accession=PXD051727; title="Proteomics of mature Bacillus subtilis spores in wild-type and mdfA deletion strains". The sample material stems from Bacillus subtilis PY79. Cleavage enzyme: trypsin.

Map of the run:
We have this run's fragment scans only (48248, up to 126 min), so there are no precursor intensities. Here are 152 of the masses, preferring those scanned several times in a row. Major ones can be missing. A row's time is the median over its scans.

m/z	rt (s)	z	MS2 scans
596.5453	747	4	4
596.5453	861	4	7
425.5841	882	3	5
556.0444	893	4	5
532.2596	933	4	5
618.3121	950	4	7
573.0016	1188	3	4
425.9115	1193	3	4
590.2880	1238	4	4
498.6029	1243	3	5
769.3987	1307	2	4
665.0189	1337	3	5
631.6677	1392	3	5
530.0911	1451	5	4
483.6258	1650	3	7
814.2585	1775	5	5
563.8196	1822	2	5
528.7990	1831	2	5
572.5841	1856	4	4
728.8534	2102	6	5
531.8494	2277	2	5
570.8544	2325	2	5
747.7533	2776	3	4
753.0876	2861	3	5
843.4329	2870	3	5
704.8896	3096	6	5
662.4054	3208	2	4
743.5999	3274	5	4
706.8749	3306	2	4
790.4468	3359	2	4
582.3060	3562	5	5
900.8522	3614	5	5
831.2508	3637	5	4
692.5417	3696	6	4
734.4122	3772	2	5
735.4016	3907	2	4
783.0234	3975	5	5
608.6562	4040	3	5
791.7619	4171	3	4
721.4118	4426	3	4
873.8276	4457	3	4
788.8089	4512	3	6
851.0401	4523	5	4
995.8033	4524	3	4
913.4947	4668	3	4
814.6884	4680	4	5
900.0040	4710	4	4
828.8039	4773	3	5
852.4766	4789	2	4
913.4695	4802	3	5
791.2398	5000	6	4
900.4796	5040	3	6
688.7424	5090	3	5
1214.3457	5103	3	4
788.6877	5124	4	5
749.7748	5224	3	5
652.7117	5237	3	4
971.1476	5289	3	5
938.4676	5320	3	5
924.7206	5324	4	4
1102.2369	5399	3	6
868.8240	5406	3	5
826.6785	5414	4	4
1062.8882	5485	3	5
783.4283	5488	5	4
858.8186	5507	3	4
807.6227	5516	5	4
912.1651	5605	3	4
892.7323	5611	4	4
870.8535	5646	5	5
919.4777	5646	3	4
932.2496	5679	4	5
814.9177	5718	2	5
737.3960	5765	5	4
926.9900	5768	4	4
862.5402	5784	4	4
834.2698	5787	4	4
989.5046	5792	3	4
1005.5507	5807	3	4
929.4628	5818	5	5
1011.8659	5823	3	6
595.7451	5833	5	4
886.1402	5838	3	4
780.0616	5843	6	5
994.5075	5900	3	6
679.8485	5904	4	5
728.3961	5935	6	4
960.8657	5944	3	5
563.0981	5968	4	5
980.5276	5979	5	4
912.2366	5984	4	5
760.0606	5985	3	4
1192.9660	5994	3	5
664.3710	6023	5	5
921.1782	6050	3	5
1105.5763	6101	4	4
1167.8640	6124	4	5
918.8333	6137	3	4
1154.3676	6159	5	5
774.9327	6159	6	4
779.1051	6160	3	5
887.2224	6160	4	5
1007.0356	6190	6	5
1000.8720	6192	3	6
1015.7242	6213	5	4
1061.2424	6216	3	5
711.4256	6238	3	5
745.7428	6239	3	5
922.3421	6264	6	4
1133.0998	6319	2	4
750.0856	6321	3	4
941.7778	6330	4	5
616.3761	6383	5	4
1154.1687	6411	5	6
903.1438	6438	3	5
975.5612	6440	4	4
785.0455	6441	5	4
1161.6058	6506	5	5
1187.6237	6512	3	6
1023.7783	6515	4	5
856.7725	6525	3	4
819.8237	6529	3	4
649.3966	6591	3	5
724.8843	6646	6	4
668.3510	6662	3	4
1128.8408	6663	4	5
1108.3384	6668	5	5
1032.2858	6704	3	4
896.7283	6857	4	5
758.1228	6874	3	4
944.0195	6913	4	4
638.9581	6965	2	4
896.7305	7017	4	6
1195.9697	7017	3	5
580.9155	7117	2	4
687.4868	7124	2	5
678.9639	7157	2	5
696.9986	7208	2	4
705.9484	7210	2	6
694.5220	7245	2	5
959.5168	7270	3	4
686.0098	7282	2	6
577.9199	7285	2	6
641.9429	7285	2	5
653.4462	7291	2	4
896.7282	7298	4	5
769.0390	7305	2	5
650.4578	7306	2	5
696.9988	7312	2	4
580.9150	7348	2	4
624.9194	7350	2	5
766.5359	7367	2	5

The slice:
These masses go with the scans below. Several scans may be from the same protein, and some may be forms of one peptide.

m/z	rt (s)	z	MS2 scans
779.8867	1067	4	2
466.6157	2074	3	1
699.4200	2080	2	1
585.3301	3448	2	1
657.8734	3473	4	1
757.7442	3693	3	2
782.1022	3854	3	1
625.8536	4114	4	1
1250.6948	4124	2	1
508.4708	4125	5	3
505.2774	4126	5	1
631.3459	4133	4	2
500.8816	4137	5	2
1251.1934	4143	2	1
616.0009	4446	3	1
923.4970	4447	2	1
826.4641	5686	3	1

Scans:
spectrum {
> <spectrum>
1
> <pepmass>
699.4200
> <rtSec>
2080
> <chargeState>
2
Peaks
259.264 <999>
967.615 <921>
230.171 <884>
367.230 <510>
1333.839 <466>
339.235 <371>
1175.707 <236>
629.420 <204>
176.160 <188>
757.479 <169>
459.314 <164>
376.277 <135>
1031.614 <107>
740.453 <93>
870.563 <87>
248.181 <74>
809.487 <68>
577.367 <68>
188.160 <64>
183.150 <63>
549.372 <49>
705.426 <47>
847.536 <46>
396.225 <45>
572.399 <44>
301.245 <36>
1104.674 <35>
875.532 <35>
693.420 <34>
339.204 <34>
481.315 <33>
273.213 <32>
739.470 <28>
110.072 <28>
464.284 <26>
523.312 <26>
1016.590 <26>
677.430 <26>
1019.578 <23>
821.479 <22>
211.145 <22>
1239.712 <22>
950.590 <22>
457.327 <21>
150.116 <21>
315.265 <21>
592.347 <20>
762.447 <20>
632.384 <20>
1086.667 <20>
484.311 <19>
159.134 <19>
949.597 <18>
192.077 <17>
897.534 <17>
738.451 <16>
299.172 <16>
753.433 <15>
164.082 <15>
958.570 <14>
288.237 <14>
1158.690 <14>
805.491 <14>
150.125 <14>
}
What it could be: {"(+229.16)-HPIQGLM(+15.99)K(+229.16)": "secure"}
Peak labels:
y1	376.277
y2	523.312
y4	693.420
y5	821.479
y7	1031.614
b1	367.230
b2	464.284
b3	577.367
b4	705.426
b5	762.447
b6	875.532
y2-CH4SO	459.314
y3-CH4SO	572.399
y4-CH4SO	629.420
y5-CH4SO	757.479
y6-CH4SO	870.563
y7-CH4SO	967.615
b7-CH4SO	958.570
a1	339.235
a3	549.372
a4	677.430
a6	847.536
IQG internal	299.172
PIQ internal	339.204
PIQG internal	396.225
imm. H	110.072
intact tag	230.171

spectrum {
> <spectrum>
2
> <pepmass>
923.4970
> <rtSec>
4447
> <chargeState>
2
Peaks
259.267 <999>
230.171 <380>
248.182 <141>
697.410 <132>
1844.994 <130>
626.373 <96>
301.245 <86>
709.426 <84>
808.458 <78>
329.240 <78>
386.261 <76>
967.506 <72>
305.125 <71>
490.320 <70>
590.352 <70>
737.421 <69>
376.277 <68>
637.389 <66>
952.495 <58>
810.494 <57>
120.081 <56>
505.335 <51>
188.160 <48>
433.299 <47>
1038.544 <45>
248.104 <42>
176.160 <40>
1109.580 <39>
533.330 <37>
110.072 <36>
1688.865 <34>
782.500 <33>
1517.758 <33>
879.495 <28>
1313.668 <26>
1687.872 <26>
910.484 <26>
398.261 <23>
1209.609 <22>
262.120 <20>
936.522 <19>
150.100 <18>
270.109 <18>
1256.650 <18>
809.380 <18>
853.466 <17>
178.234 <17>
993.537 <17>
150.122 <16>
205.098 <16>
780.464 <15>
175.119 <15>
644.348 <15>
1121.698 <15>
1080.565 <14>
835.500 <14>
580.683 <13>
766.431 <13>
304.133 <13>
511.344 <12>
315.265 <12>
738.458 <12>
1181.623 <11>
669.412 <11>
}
What it could be: {"(+229.16)-VGFGFAAGGSEFGGK(+229.16)": "secure"}
Peak labels:
y1	376.277
y2	433.299
y3	490.320
y4	637.389
y5	766.431
y6	853.466
y7	910.484
y8	967.506
y9	1038.544
y10	1109.580
y11	1256.650
y12	1313.668
y14	1517.758
b1	329.240
b2	386.261
b3	533.330
b4	590.352
b5	737.421
b6	808.458
b7	879.495
b8	936.522
b9	993.537
b10	1080.565
b11	1209.609
a1	301.245
a3	505.335
a5	709.426
a6	780.464
a11	1181.623
GFG internal	262.120
imm. F	120.081
intact tag	230.171

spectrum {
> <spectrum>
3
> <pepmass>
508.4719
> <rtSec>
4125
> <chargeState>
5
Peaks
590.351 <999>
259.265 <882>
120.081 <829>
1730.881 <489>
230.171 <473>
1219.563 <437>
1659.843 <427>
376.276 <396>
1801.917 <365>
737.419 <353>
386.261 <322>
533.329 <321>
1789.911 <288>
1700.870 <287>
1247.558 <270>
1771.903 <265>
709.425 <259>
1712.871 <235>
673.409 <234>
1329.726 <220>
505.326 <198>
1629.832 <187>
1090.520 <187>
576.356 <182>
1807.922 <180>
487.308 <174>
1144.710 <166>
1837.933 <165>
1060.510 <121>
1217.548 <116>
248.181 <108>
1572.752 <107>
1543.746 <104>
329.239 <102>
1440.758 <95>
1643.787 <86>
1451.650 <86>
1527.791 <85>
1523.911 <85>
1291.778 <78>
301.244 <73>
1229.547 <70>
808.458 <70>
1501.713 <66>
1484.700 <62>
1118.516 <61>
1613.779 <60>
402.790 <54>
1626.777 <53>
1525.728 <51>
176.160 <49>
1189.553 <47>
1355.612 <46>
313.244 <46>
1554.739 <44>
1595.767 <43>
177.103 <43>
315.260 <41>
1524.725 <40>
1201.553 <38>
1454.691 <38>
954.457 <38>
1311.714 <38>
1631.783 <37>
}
Against scan 2, this peptide measures about 692.34 Da heavier. Shared peaks include that scan's b1, b2, b3, b4, b5, b6 and y1. Shifted by that mass: that scan's y8 to 1659.843 (y12 here), y9 to 1730.881 (y13 here), y10 to 1801.917 (y14 here).
What it could be: {"(+229.16)-VGFGFAAGGSEFGGK(+229.16)PAEK(+229.16) + a calcium ion in place of two protons (+37.947 Da) (site open)": "probable"}
Peak labels:
y1	376.276
y3	576.356
y4	673.409
y7	1144.710
y8	1291.778
y12	1659.843
y13	1730.881
y14	1801.917
b1	329.239
b2	386.261
b3	533.329
b4	590.351
b5	737.419
b6	808.458
b11	1247.558
b13	1451.650
y2-H2O	487.308
y9-H2O	1440.758
y10-H2O	1527.791
y13-H2O	1712.871
b11-H2O	1229.547
a1	301.244
a5	709.425
a11	1219.563
imm. F	120.081
intact tag	230.171

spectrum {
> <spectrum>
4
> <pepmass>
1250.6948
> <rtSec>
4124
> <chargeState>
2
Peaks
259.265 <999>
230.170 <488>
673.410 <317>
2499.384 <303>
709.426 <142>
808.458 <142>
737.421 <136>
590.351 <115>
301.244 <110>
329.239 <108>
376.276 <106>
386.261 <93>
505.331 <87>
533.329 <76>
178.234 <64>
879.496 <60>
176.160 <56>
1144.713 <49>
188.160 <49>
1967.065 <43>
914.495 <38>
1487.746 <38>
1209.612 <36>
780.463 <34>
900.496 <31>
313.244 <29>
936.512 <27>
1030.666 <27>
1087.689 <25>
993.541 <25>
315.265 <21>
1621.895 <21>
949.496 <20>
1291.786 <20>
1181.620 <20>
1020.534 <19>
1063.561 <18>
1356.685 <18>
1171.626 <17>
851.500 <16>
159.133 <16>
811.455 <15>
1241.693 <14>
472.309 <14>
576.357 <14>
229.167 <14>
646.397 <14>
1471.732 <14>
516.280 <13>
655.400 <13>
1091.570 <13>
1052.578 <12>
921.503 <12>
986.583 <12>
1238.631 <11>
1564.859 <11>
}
Compared with scan 3, this peptide measures about 37.95 Da lighter. Shared peaks include that scan's b4, b5, b6, y1, y3, y4, y7 and y8. Moved by the same mass: that scan's b11 to 1209.612, y12 to 1621.895.
What it could be: {"(+229.16)-VGFGFAAGGSEFGGK(+229.16)PAEK(+229.16)": "secure"}
Peak labels:
y1	376.276
y3	576.357
y4	673.410
y5	1030.666
y6	1087.689
y7	1144.713
y8	1291.786
y12	1621.895
y12^2+	811.455
b1	329.239
b2	386.261
b3	533.329
b4	590.351
b5	737.421
b6	808.458
b7	879.496
b8	936.512
b9	993.541
b11	1209.612
b12	1356.685
b15^2+	914.495
y4-H2O	655.400
a1	301.244
a3	505.331
a5	709.426
a6	780.463
a7	851.500
a11	1181.620
precursor-H2O^2+	1241.693
GGK(+229.16) internal	472.309
intact tag	230.170

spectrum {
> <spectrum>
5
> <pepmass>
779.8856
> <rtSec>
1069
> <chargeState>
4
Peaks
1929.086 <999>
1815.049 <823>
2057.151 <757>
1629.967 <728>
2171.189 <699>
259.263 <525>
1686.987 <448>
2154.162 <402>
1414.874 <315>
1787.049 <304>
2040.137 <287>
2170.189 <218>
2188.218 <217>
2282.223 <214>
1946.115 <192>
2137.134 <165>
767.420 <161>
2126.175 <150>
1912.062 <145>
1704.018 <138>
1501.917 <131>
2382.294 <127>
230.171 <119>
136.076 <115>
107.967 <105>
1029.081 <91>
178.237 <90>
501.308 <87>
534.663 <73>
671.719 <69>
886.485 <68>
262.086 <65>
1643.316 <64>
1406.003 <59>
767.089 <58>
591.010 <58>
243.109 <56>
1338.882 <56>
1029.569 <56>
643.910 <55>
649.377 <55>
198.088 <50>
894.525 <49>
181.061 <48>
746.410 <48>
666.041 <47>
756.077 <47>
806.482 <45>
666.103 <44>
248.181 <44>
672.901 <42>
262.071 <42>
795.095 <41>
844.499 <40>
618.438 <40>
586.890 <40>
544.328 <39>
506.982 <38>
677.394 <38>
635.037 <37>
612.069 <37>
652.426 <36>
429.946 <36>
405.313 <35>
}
What it could be: {"(+229.16)-K(+229.16)NNK(+229.16)NQSQGQNQNQM(+15.99)NNM(+15.99)NY": "secure"}
Peak labels:
b4^2+	586.890
b5^2+	643.910
b6	1414.874
b7	1501.917
b7^3+	501.308
b8	1629.967
b9	1686.987
b10	1815.049
b11	1929.086
b12	2057.151
b12^2+	1029.081
b13	2171.189
b14^3+	767.089
b8-H2O^2+	806.482
b11-NH3	1912.062
b12-NH3	2040.137
b13-NH3	2154.162
b14-NH3	2282.223
b15-CH4SO	2382.294
a10	1787.049
NQ internal	243.109
M(+15.99)N internal	262.086
imm. Y	136.076
intact tag	230.171

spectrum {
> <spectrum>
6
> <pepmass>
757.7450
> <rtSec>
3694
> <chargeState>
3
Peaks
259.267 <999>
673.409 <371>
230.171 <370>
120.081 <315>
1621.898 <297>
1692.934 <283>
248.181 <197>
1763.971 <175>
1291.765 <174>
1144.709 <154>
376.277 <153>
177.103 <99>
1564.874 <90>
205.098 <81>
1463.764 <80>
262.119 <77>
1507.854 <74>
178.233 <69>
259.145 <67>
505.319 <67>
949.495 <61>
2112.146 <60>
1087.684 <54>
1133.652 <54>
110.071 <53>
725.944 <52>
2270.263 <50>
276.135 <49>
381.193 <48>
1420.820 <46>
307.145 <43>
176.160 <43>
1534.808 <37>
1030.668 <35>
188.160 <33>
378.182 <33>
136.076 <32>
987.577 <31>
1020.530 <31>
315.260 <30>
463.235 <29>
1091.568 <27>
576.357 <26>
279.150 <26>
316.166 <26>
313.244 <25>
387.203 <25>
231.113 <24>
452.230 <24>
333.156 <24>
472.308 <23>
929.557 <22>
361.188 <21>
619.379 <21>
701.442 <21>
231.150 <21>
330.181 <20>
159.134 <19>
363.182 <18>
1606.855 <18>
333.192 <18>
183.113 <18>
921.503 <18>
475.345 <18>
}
Relative to scan 4, this peptide measures about 229.16 Da lighter. Recurring here: that scan's y1, y3, y4, y5, y6, y7 and y12. Moved by the same mass: scan 4's b4 to 361.188.
What it could be: {"VGFGFAAGGSEFGGK(+229.16)PAEK(+229.16)": "secure"}
Peak labels:
y1	376.277
y2	505.319
y3	576.357
y4	673.409
y5	1030.668
y6	1087.684
y7	1144.709
y9	1420.820
y10	1507.854
y11	1564.874
y12	1621.898
y13	1692.934
y14	1763.971
b4	361.188
a4	333.192
GF-CO internal	177.103
GF internal	205.098
GFG internal	262.119
GFA internal	276.135
GGK(+229.16) internal	472.308
FGGK(+229.16) internal	619.379
imm. F	120.081
intact tag	230.171

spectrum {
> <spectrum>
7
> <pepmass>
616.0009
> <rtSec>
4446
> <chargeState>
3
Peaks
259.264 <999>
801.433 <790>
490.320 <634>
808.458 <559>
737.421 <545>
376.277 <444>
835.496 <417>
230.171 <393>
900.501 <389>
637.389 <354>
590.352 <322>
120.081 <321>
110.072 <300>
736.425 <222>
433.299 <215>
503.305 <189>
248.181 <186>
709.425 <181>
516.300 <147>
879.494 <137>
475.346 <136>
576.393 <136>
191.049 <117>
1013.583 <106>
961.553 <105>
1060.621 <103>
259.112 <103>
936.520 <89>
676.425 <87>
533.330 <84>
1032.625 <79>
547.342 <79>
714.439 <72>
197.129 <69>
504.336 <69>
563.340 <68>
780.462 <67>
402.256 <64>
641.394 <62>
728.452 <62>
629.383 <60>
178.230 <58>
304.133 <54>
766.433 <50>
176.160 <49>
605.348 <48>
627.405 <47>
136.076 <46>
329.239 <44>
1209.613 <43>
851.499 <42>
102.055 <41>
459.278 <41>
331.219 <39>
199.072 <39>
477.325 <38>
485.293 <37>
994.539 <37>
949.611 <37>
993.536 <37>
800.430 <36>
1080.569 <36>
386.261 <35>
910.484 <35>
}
Same neutral mass as scan 2, at another charge and at about the same time. Recurring here: that scan's b10, b11, y1, y2, y3, y4, y5 and y7.
What it could be: {"(+229.16)-VGFGFAAGGSEFGGK(+229.16)": "secure"}
Peak labels:
y1	376.277
y2	433.299
y3	490.320
y4	637.389
y5	766.433
y7	910.484
b1	329.239
b2	386.261
b3	533.330
b4	590.352
b5	737.421
b6	808.458
b7	879.494
b8	936.520
b9	993.536
b10	1080.569
b11	1209.613
a5	709.425
a6	780.462
a7	851.499
imm. E	102.055
imm. F	120.081
intact tag	230.171
b9 isotope	994.539

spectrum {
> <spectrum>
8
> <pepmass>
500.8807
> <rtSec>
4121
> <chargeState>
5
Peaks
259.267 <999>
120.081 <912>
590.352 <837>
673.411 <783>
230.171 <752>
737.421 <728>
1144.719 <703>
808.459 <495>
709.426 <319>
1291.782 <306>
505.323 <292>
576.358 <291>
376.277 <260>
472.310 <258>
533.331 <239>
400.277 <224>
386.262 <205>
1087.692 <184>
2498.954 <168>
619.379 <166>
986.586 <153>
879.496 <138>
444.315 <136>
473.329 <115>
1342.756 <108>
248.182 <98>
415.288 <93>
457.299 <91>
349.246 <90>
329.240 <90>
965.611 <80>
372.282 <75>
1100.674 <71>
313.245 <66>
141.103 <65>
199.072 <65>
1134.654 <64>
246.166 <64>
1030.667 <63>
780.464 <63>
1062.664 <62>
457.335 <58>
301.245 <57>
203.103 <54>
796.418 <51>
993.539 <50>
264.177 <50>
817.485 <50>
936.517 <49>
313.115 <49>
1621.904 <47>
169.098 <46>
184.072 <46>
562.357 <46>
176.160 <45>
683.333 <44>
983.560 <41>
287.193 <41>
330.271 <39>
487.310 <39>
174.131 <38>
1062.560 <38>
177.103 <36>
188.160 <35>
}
The same neutral mass as scan 4, at another charge and at about the same time. Recurring here: that scan's y1, y3, y4, y5, y6, y7, y8 and y12.
What it could be: {"(+229.16)-VGFGFAAGGSEFGGK(+229.16)PAEK(+229.16)": "secure"}
Peak labels:
y1	376.277
y2	505.323
y3	576.358
y4	673.411
y5	1030.667
y6	1087.692
y7	1144.719
y8	1291.782
y12	1621.904
b1	329.240
b2	386.262
b3	533.331
b4	590.352
b5	737.421
b6	808.459
b7	879.496
b8	936.517
b9	993.539
y2-H2O	487.310
b10-H2O	1062.560
a1	301.245
a4	562.357
a5	709.426
a6	780.464
PA-CO internal	141.103
PA internal	169.098
GK(+229.16) internal	415.288
GGK(+229.16) internal	472.310
FGGK(+229.16) internal	619.379
imm. F	120.081
intact tag	230.171

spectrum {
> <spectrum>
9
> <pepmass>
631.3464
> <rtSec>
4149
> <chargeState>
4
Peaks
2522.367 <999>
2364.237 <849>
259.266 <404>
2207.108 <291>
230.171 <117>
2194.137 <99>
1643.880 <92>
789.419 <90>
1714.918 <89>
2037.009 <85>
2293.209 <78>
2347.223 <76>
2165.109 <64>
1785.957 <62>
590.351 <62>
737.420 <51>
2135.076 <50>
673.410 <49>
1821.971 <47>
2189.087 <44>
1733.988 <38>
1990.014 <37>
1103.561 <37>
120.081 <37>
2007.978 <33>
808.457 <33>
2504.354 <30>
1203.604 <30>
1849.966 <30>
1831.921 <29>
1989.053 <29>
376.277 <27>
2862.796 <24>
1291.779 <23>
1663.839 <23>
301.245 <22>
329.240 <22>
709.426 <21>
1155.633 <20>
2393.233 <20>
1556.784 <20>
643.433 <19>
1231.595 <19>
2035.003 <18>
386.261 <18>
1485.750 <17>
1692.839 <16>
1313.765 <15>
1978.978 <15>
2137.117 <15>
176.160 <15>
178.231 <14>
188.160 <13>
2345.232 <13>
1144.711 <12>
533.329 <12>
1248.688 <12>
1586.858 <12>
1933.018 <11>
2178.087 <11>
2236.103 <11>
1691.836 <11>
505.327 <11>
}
Relative to scan 4, this peptide measures about 21.98 Da heavier. Shared peaks include scan 4's b3, b4, b5, b6, y1, y4, y7 and y8. Moved by the same mass: scan 4's b11 to 1231.595, y12 to 1643.880.
What it could be: {"(+229.16)-VGFGFAAGGSEFGGK(+229.16)PAEK(+229.16) + a sodium ion in place of a proton (+21.982 Da) (site open)": "probable"}
Peak labels:
y1	376.277
y4	673.410
y7	1144.711
y8	1291.779
y11	1586.858
y12	1643.880
y13	1714.918
y14	1785.957
y15	1933.018
y17	2137.117
y18	2194.137
b1	329.240
b2	386.261
b3	533.329
b4	590.351
b5	737.420
b6	808.457
b11	1231.595
b15	1849.966
a1	301.245
a5	709.426
a11	1203.604
a15	1821.971
precursor	2522.367
imm. F	120.081
intact tag	230.171

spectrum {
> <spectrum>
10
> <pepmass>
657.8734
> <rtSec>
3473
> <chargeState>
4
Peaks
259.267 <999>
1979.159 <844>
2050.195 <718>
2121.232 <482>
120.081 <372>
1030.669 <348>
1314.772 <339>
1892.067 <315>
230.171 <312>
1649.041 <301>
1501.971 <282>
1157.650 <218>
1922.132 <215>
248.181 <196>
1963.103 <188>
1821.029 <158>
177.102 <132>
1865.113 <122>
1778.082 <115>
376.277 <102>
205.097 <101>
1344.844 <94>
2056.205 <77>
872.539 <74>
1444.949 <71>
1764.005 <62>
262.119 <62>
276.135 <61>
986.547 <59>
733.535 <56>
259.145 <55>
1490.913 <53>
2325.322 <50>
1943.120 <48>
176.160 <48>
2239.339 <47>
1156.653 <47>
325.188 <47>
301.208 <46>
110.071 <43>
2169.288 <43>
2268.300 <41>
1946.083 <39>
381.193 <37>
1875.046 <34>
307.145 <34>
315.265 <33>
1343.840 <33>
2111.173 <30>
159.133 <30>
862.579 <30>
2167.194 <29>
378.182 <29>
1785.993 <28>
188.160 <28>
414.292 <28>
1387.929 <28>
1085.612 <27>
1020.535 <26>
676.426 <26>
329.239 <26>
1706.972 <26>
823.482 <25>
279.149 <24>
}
Against scan 6, this peptide measures about 357.25 Da heavier. The peaks in common include scan 6's y1. Moved by the same mass: scan 6's y2 to 862.579 (y3 here), y4 to 1030.669 (y5 here), y5 to 1387.929 (y6 here), y6 to 1444.949 (y7 here), y7 to 1501.971 (y8 here).
What it could be: {"VGFGFAAGGSEFGGK(+229.16)PAEK(+229.16)K(+229.16)": "secure"}
Peak labels:
y1	376.277
y2	733.535
y3	862.579
y5	1030.669
y6	1387.929
y7	1444.949
y8	1501.971
y9	1649.041
y10	1778.082
y11	1865.113
y12	1922.132
y13	1979.159
y14	2050.195
y15	2121.232
y16	2268.300
y17	2325.322
GF-CO internal	177.102
GF internal	205.097
GFG internal	262.119
GFA internal	276.135
imm. F	120.081
intact tag	230.171

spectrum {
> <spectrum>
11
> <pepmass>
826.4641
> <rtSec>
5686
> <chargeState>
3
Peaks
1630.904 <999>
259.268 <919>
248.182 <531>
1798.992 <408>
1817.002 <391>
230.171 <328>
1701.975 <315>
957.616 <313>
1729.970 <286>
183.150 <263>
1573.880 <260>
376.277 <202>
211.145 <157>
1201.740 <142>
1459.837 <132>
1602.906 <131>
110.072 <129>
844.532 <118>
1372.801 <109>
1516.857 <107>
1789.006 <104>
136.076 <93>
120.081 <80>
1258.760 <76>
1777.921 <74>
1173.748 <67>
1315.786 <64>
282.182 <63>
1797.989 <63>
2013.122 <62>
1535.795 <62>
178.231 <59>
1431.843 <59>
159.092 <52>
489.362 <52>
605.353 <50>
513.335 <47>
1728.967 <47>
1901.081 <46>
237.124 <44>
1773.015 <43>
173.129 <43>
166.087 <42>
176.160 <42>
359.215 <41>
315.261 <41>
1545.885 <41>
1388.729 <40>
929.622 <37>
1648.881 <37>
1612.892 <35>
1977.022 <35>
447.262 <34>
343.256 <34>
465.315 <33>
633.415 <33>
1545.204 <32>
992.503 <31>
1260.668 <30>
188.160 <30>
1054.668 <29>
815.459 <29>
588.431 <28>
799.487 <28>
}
What it could be: {"(+229.16)-EQK(+229.16)LPFGGGSGGGVSITPIAF": "secure"}
Peak labels:
y1	166.087
y2	237.124
y4	447.262
b1	359.215
b3	844.532
b4	957.616
b5	1054.668
b6	1201.740
b7	1258.760
b8	1315.786
b9	1372.801
b10	1459.837
b11	1516.857
b12	1573.880
b13	1630.904
b14	1729.970
b15	1817.002
b13-H2O	1612.892
b15-H2O	1798.992
b17-H2O	2013.122
a4	929.622
a6	1173.748
a10	1431.843
a12	1545.885
a13	1602.906
a14	1701.975
a15	1789.006
LP-CO internal	183.150
LP internal	211.145
PIA internal	282.182
imm. F	120.081
intact tag	230.171

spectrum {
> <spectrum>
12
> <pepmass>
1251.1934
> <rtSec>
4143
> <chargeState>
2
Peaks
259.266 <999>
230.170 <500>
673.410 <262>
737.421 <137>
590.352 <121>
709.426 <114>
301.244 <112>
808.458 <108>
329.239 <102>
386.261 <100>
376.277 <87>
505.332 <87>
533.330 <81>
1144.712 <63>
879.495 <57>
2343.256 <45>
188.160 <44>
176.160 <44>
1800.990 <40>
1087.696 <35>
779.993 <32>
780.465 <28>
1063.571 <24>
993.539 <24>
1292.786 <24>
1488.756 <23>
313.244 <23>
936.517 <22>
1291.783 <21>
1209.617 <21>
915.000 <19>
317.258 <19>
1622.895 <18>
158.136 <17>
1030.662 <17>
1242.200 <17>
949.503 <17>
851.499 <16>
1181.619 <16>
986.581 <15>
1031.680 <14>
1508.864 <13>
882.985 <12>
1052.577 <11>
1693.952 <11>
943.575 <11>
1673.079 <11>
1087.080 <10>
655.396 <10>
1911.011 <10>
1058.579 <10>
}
What it could be: {"(+229.16)-VGFGFAAGGSEFGGK(+229.16)PAEK(+229.16) at M+1": "secure"}
Peak labels:
y1	376.277
y4	673.410
y5	1030.662
y6	1087.696
y7	1144.712
y8	1291.783
b1	329.239
b2	386.261
b3	533.330
b4	590.352
b5	737.421
b6	808.458
b7	879.495
b8	936.517
b9	993.539
b11	1209.617
y4-H2O	655.396
a1	301.244
a3	505.332
a5	709.426
a6	780.465
a7	851.499
a11	1181.619
intact tag	230.170
y8 isotope	1292.786

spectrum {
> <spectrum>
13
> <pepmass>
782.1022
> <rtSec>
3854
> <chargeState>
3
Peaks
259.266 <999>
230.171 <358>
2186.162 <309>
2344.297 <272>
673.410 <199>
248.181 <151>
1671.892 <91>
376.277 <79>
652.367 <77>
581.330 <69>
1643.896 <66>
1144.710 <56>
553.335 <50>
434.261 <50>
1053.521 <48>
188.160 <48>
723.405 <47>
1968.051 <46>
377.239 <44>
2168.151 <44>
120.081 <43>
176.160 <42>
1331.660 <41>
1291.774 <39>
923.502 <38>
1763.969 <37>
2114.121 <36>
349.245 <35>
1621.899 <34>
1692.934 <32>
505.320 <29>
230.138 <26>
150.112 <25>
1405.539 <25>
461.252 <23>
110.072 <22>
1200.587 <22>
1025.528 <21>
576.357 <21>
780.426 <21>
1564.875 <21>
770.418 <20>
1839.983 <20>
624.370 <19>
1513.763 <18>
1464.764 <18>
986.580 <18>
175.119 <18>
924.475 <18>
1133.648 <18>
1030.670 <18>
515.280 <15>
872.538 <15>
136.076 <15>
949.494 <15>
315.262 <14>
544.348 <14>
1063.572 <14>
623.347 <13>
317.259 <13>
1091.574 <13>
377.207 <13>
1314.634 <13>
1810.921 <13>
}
Against scan 6, this peptide measures about 73.07 Da heavier. Shared peaks include scan 6's y3, y4, y5, y7, y11, y12, y13 and y14. Moved by the same mass: that scan's b4 to 434.261 (b2 here).
What it could be: {"(+229.16)-FGFAAGGSEFGGK(+229.16)PAEK(+229.16)": "secure"}
Peak labels:
y1	376.277
y2	505.320
y3	576.357
y4	673.410
y5	1030.670
y6^2+	544.348
y7	1144.710
y8	1291.774
y11	1564.875
y12	1621.899
y13	1692.934
y14	1763.969
y16	1968.051
b1	377.239
b2	434.261
b3	581.330
b4	652.367
b5	723.405
b6	780.426
b8	924.475
b9	1053.521
b10	1200.587
b12	1314.634
b13	1671.892
b15	1839.983
a1	349.245
a3	553.335
a4	624.370
a9	1025.528
a13	1643.896
precursor	2344.297
imm. F	120.081
intact tag	230.171

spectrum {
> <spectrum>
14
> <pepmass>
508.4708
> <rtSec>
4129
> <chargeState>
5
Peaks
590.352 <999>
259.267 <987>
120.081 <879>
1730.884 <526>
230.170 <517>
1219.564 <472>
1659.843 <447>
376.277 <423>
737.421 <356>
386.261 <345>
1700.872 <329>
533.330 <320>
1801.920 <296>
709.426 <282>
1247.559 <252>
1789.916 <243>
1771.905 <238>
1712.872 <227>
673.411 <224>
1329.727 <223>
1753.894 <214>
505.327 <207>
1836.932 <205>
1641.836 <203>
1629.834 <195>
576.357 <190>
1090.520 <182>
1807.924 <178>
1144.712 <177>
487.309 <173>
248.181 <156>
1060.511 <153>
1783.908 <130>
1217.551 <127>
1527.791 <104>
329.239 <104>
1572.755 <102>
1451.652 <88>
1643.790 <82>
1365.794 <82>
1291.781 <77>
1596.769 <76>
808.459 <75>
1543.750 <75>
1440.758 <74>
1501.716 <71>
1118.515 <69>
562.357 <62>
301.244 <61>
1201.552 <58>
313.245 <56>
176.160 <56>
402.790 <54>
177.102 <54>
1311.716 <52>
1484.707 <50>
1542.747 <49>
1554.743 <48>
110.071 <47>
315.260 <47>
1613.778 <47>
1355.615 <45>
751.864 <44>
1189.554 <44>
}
Same precursor as scan 3 and at about the same time. Recurring here: that scan's y1, y3, y4, y7, y8, y12, y13 and y14.
What it could be: {"(+229.16)-VGFGFAAGGSEFGGK(+229.16)PAEK(+229.16) with a calcium ion in place of two protons (+37.947 Da); the site is not settled": "probable"}
Peak labels:
y1	376.277
y3	576.357
y4	673.411
y7	1144.712
y8	1291.781
y12	1659.843
y13	1730.884
y14	1801.920
b1	329.239
b2	386.261
b3	533.330
b4	590.352
b5	737.421
b6	808.459
b11	1247.559
b13	1451.652
y2-H2O	487.309
y9-H2O	1440.758
y10-H2O	1527.791
y12-H2O	1641.836
y13-H2O	1712.872
y14-H2O	1783.908
a1	301.244
a4	562.357
a5	709.426
a11	1219.564
imm. F	120.081
intact tag	230.170

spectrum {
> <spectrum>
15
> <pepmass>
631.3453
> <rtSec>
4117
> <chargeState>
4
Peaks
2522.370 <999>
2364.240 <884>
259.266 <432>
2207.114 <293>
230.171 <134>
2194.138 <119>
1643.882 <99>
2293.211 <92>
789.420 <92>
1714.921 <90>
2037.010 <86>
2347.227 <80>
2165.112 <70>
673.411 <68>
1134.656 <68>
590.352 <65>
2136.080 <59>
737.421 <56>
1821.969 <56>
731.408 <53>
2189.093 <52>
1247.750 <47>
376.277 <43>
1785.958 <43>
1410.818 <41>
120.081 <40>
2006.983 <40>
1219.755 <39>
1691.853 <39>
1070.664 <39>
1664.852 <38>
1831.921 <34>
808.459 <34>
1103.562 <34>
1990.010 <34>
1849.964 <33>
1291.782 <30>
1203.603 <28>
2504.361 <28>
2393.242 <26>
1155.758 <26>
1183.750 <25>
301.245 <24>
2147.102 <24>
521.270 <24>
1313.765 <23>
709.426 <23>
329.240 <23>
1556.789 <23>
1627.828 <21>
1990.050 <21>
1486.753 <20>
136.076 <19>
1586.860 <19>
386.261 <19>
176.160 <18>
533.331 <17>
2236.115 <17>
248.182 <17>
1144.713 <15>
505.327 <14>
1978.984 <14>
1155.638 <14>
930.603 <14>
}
Same precursor as scan 9. Recurring here: scan 9's y4, y7, y8, y11, y12, y13, y14 and y18.
What it could be: {"(+229.16)-VGFGFAAGGSEFGGK(+229.16)PAEK(+229.16) + a sodium ion in place of a proton (+21.982 Da) (site open)": "probable"}
Peak labels:
y1	376.277
y4	673.411
y7	1144.713
y8	1291.782
y11	1586.860
y12	1643.882
y13	1714.921
y14	1785.958
y16	1990.050
y18	2194.138
b1	329.240
b2	386.261
b3	533.331
b4	590.352
b5	737.421
b6	808.459
b15	1849.964
b18	2147.102
y6-NH3	1070.664
a1	301.245
a5	709.426
a15	1821.969
precursor	2522.370
imm. F	120.081
intact tag	230.171

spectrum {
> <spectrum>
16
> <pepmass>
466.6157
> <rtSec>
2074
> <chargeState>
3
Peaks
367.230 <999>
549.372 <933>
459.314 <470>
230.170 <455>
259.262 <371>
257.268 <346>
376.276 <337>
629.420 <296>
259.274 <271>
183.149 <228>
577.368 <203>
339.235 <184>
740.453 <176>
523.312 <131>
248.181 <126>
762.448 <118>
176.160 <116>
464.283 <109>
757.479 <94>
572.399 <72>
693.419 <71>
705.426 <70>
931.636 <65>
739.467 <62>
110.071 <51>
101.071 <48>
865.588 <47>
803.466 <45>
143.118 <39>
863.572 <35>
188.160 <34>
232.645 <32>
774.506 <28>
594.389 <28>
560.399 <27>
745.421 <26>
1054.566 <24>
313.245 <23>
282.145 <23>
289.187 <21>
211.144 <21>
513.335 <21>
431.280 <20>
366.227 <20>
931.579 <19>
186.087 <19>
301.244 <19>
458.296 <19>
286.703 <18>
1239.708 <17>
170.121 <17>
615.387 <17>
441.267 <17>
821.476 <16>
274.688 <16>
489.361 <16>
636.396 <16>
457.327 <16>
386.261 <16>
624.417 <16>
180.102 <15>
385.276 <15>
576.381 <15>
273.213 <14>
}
The same neutral mass as scan 1, at another charge and at about the same time. Shared peaks include scan 1's b2, b3, b4, b5, y1, y2, y4 and y5.
What it could be: {"(+229.16)-HPIQGLM(+15.99)K(+229.16)": "secure"}
Peak labels:
y1	376.276
y2	523.312
y3	636.396
y4	693.419
y5	821.476
b1	367.230
b2	464.283
b2^2+	232.645
b3	577.368
b3^2+	289.187
b4	705.426
b5	762.448
y2-CH4SO	459.314
y3-CH4SO	572.399
y4-CH4SO	629.420
y5-CH4SO	757.479
b5-NH3	745.421
a1	339.235
a3	549.372
PI-CO internal	183.149
QG internal	186.087
PI internal	211.144
imm. Q	101.071
imm. H	110.071
intact tag	230.170

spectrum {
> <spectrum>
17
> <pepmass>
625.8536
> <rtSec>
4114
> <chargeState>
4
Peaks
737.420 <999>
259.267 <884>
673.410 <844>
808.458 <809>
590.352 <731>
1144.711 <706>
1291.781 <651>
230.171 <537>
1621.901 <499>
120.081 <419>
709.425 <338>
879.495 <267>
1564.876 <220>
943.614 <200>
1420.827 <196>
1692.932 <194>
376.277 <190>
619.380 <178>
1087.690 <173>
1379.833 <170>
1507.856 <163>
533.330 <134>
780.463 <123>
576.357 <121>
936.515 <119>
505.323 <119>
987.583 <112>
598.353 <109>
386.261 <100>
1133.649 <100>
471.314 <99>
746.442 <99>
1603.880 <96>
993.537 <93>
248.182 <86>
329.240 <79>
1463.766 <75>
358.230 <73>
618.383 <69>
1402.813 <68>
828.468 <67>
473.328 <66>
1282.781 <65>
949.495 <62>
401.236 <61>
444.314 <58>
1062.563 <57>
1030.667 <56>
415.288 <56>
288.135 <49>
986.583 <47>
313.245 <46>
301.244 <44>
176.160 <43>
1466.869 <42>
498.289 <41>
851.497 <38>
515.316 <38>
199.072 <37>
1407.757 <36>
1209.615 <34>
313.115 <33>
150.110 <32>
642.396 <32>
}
Same neutral mass as scan 4, at another charge and at about the same time. Recurring here: that scan's y1, y3, y4, y5, y6, y7, y8 and y12.
What it could be: {"(+229.16)-VGFGFAAGGSEFGGK(+229.16)PAEK(+229.16)": "secure"}
Peak labels:
y1	376.277
y2	505.323
y3	576.357
y4	673.410
y5	1030.667
y6	1087.690
y7	1144.711
y8	1291.781
y9	1420.827
y10	1507.856
y11	1564.876
y12	1621.901
y13	1692.932
b1	329.240
b2	386.261
b3	533.330
b4	590.352
b5	737.420
b6	808.458
b7	879.495
b8	936.515
b9	993.537
b11	1209.615
y9-H2O	1402.813
y12-H2O	1603.880
b3-H2O	515.316
b10-H2O	1062.563
a1	301.244
a5	709.425
a6	780.463
a7	851.497
GK(+229.16) internal	415.288
FGGK(+229.16) internal	619.380
imm. F	120.081
intact tag	230.171

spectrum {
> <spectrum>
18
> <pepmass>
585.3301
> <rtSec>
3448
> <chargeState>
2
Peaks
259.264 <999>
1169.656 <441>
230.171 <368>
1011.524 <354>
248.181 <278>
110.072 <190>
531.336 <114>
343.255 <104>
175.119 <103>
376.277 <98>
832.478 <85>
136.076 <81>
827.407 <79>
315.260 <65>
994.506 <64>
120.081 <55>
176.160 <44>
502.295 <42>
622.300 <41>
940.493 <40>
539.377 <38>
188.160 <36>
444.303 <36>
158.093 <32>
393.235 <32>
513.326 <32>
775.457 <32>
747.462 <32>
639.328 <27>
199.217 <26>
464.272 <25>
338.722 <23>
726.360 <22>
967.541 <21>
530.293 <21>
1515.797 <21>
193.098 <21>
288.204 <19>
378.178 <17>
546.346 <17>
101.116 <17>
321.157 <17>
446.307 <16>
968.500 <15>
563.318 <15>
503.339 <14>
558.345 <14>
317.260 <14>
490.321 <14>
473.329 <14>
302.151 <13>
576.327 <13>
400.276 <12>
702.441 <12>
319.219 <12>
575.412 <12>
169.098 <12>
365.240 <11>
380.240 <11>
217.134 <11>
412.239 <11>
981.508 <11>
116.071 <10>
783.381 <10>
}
What it could be: {"(+229.16)-LTSPFGYR": "secure"}
Peak labels:
y1	175.119
y5	639.328
y6	726.360
y7	827.407
b1	343.255
b2	444.303
b3	531.336
b5	775.457
b6	832.478
y1-NH3	158.093
y2-NH3	321.157
y3-NH3	378.178
y5-NH3	622.300
b3-H2O	513.326
a1	315.260
a3	503.339
a5	747.462
precursor-H2O^2+	576.327
precursor	1169.656
PFG internal	302.151
imm. F	120.081
imm. Y	136.076
intact tag	230.171

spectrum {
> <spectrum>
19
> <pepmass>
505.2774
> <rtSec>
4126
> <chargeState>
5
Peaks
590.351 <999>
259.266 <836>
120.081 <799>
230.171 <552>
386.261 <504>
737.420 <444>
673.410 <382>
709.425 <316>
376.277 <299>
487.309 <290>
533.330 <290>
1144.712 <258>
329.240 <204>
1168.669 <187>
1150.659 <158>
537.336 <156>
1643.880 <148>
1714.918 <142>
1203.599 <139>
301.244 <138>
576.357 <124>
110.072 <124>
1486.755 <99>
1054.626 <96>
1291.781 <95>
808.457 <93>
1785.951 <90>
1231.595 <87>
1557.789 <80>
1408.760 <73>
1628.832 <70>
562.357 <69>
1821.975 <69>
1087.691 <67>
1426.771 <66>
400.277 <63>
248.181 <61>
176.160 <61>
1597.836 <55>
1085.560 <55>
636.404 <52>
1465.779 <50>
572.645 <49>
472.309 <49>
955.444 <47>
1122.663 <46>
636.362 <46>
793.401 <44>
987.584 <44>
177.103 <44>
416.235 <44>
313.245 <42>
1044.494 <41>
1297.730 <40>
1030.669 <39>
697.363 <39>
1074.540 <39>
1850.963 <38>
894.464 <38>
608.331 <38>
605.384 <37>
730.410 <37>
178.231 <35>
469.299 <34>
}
The same neutral mass as scan 15, at another charge and at about the same time. The peaks in common include that scan's b6, y1, y4, y7, y8, y12, y13 and y14.
What it could be: {"(+229.16)-VGFGFAAGGSEFGGK(+229.16)PAEK(+229.16) and a sodium ion in place of a proton (+21.982 Da), position not fixed by the fragments": "probable"}
Peak labels:
y1	376.277
y3	576.357
y4	673.410
y5	1030.669
y6	1087.691
y7	1144.712
y8	1291.781
y12	1643.880
y13	1714.918
y14	1785.951
b1	329.240
b2	386.261
b3	533.330
b4	590.351
b5	737.420
b6	808.457
b11	1231.595
y2-H2O	487.309
a1	301.244
a4	562.357
a5	709.425
a11	1203.599
GGK(+229.16) internal	472.309
imm. F	120.081
intact tag	230.171

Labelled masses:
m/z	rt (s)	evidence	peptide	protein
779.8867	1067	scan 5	(+229.16)-K(+229.16)NNK(+229.16)NQSQGQNQNQM(+15.99)NNM(+15.99)NY	ytfJ
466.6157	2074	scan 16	(+229.16)-HPIQGLM(+15.99)K(+229.16)	ytfJ
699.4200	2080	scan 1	(+229.16)-HPIQGLM(+15.99)K(+229.16)	ytfJ
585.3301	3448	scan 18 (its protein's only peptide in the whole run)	(+229.16)-LTSPFGYR	xerD (rests on one peptide)
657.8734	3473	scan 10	VGFGFAAGGSEFGGK(+229.16)PAEK(+229.16)K(+229.16)	ytfJ
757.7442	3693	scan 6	VGFGFAAGGSEFGGK(+229.16)PAEK(+229.16)	ytfJ
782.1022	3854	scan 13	(+229.16)-FGFAAGGSEFGGK(+229.16)PAEK(+229.16)	ytfJ
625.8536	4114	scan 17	(+229.16)-VGFGFAAGGSEFGGK(+229.16)PAEK(+229.16)	ytfJ
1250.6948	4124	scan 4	(+229.16)-VGFGFAAGGSEFGGK(+229.16)PAEK(+229.16)	ytfJ
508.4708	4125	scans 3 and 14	(+229.16)-VGFGFAAGGSEFGGK(+229.16)PAEK(+229.16) plus a calcium ion in place of two protons (+37.947 Da), site not determined	ytfJ
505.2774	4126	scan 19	(+229.16)-VGFGFAAGGSEFGGK(+229.16)PAEK(+229.16) and a sodium ion in place of a proton (+21.982 Da), position not fixed by the fragments	ytfJ
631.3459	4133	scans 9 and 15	(+229.16)-VGFGFAAGGSEFGGK(+229.16)PAEK(+229.16) + a sodium ion in place of a proton (+21.982 Da) (site open)	ytfJ
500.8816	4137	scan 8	(+229.16)-VGFGFAAGGSEFGGK(+229.16)PAEK(+229.16)	ytfJ
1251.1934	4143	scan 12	(+229.16)-VGFGFAAGGSEFGGK(+229.16)PAEK(+229.16) at M+1	ytfJ
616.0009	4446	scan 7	(+229.16)-VGFGFAAGGSEFGGK(+229.16)	ytfJ
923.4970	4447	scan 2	(+229.16)-VGFGFAAGGSEFGGK(+229.16)	ytfJ
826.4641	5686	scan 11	(+229.16)-EQK(+229.16)LPFGGGSGGGVSITPIAF	ytfJ

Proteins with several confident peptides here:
- Scans 1, 2, 3, 4, 5, 6, 7, 8, 9, 10, 11, 12, 13, 14, 15, 16, 17 and 19: 7 peptides of Uncharacterized spore protein YtfJ (ytfJ, O34806). These scans cover residues 4-11, 45-64, 72-92 and 132-151 of its 151 residues.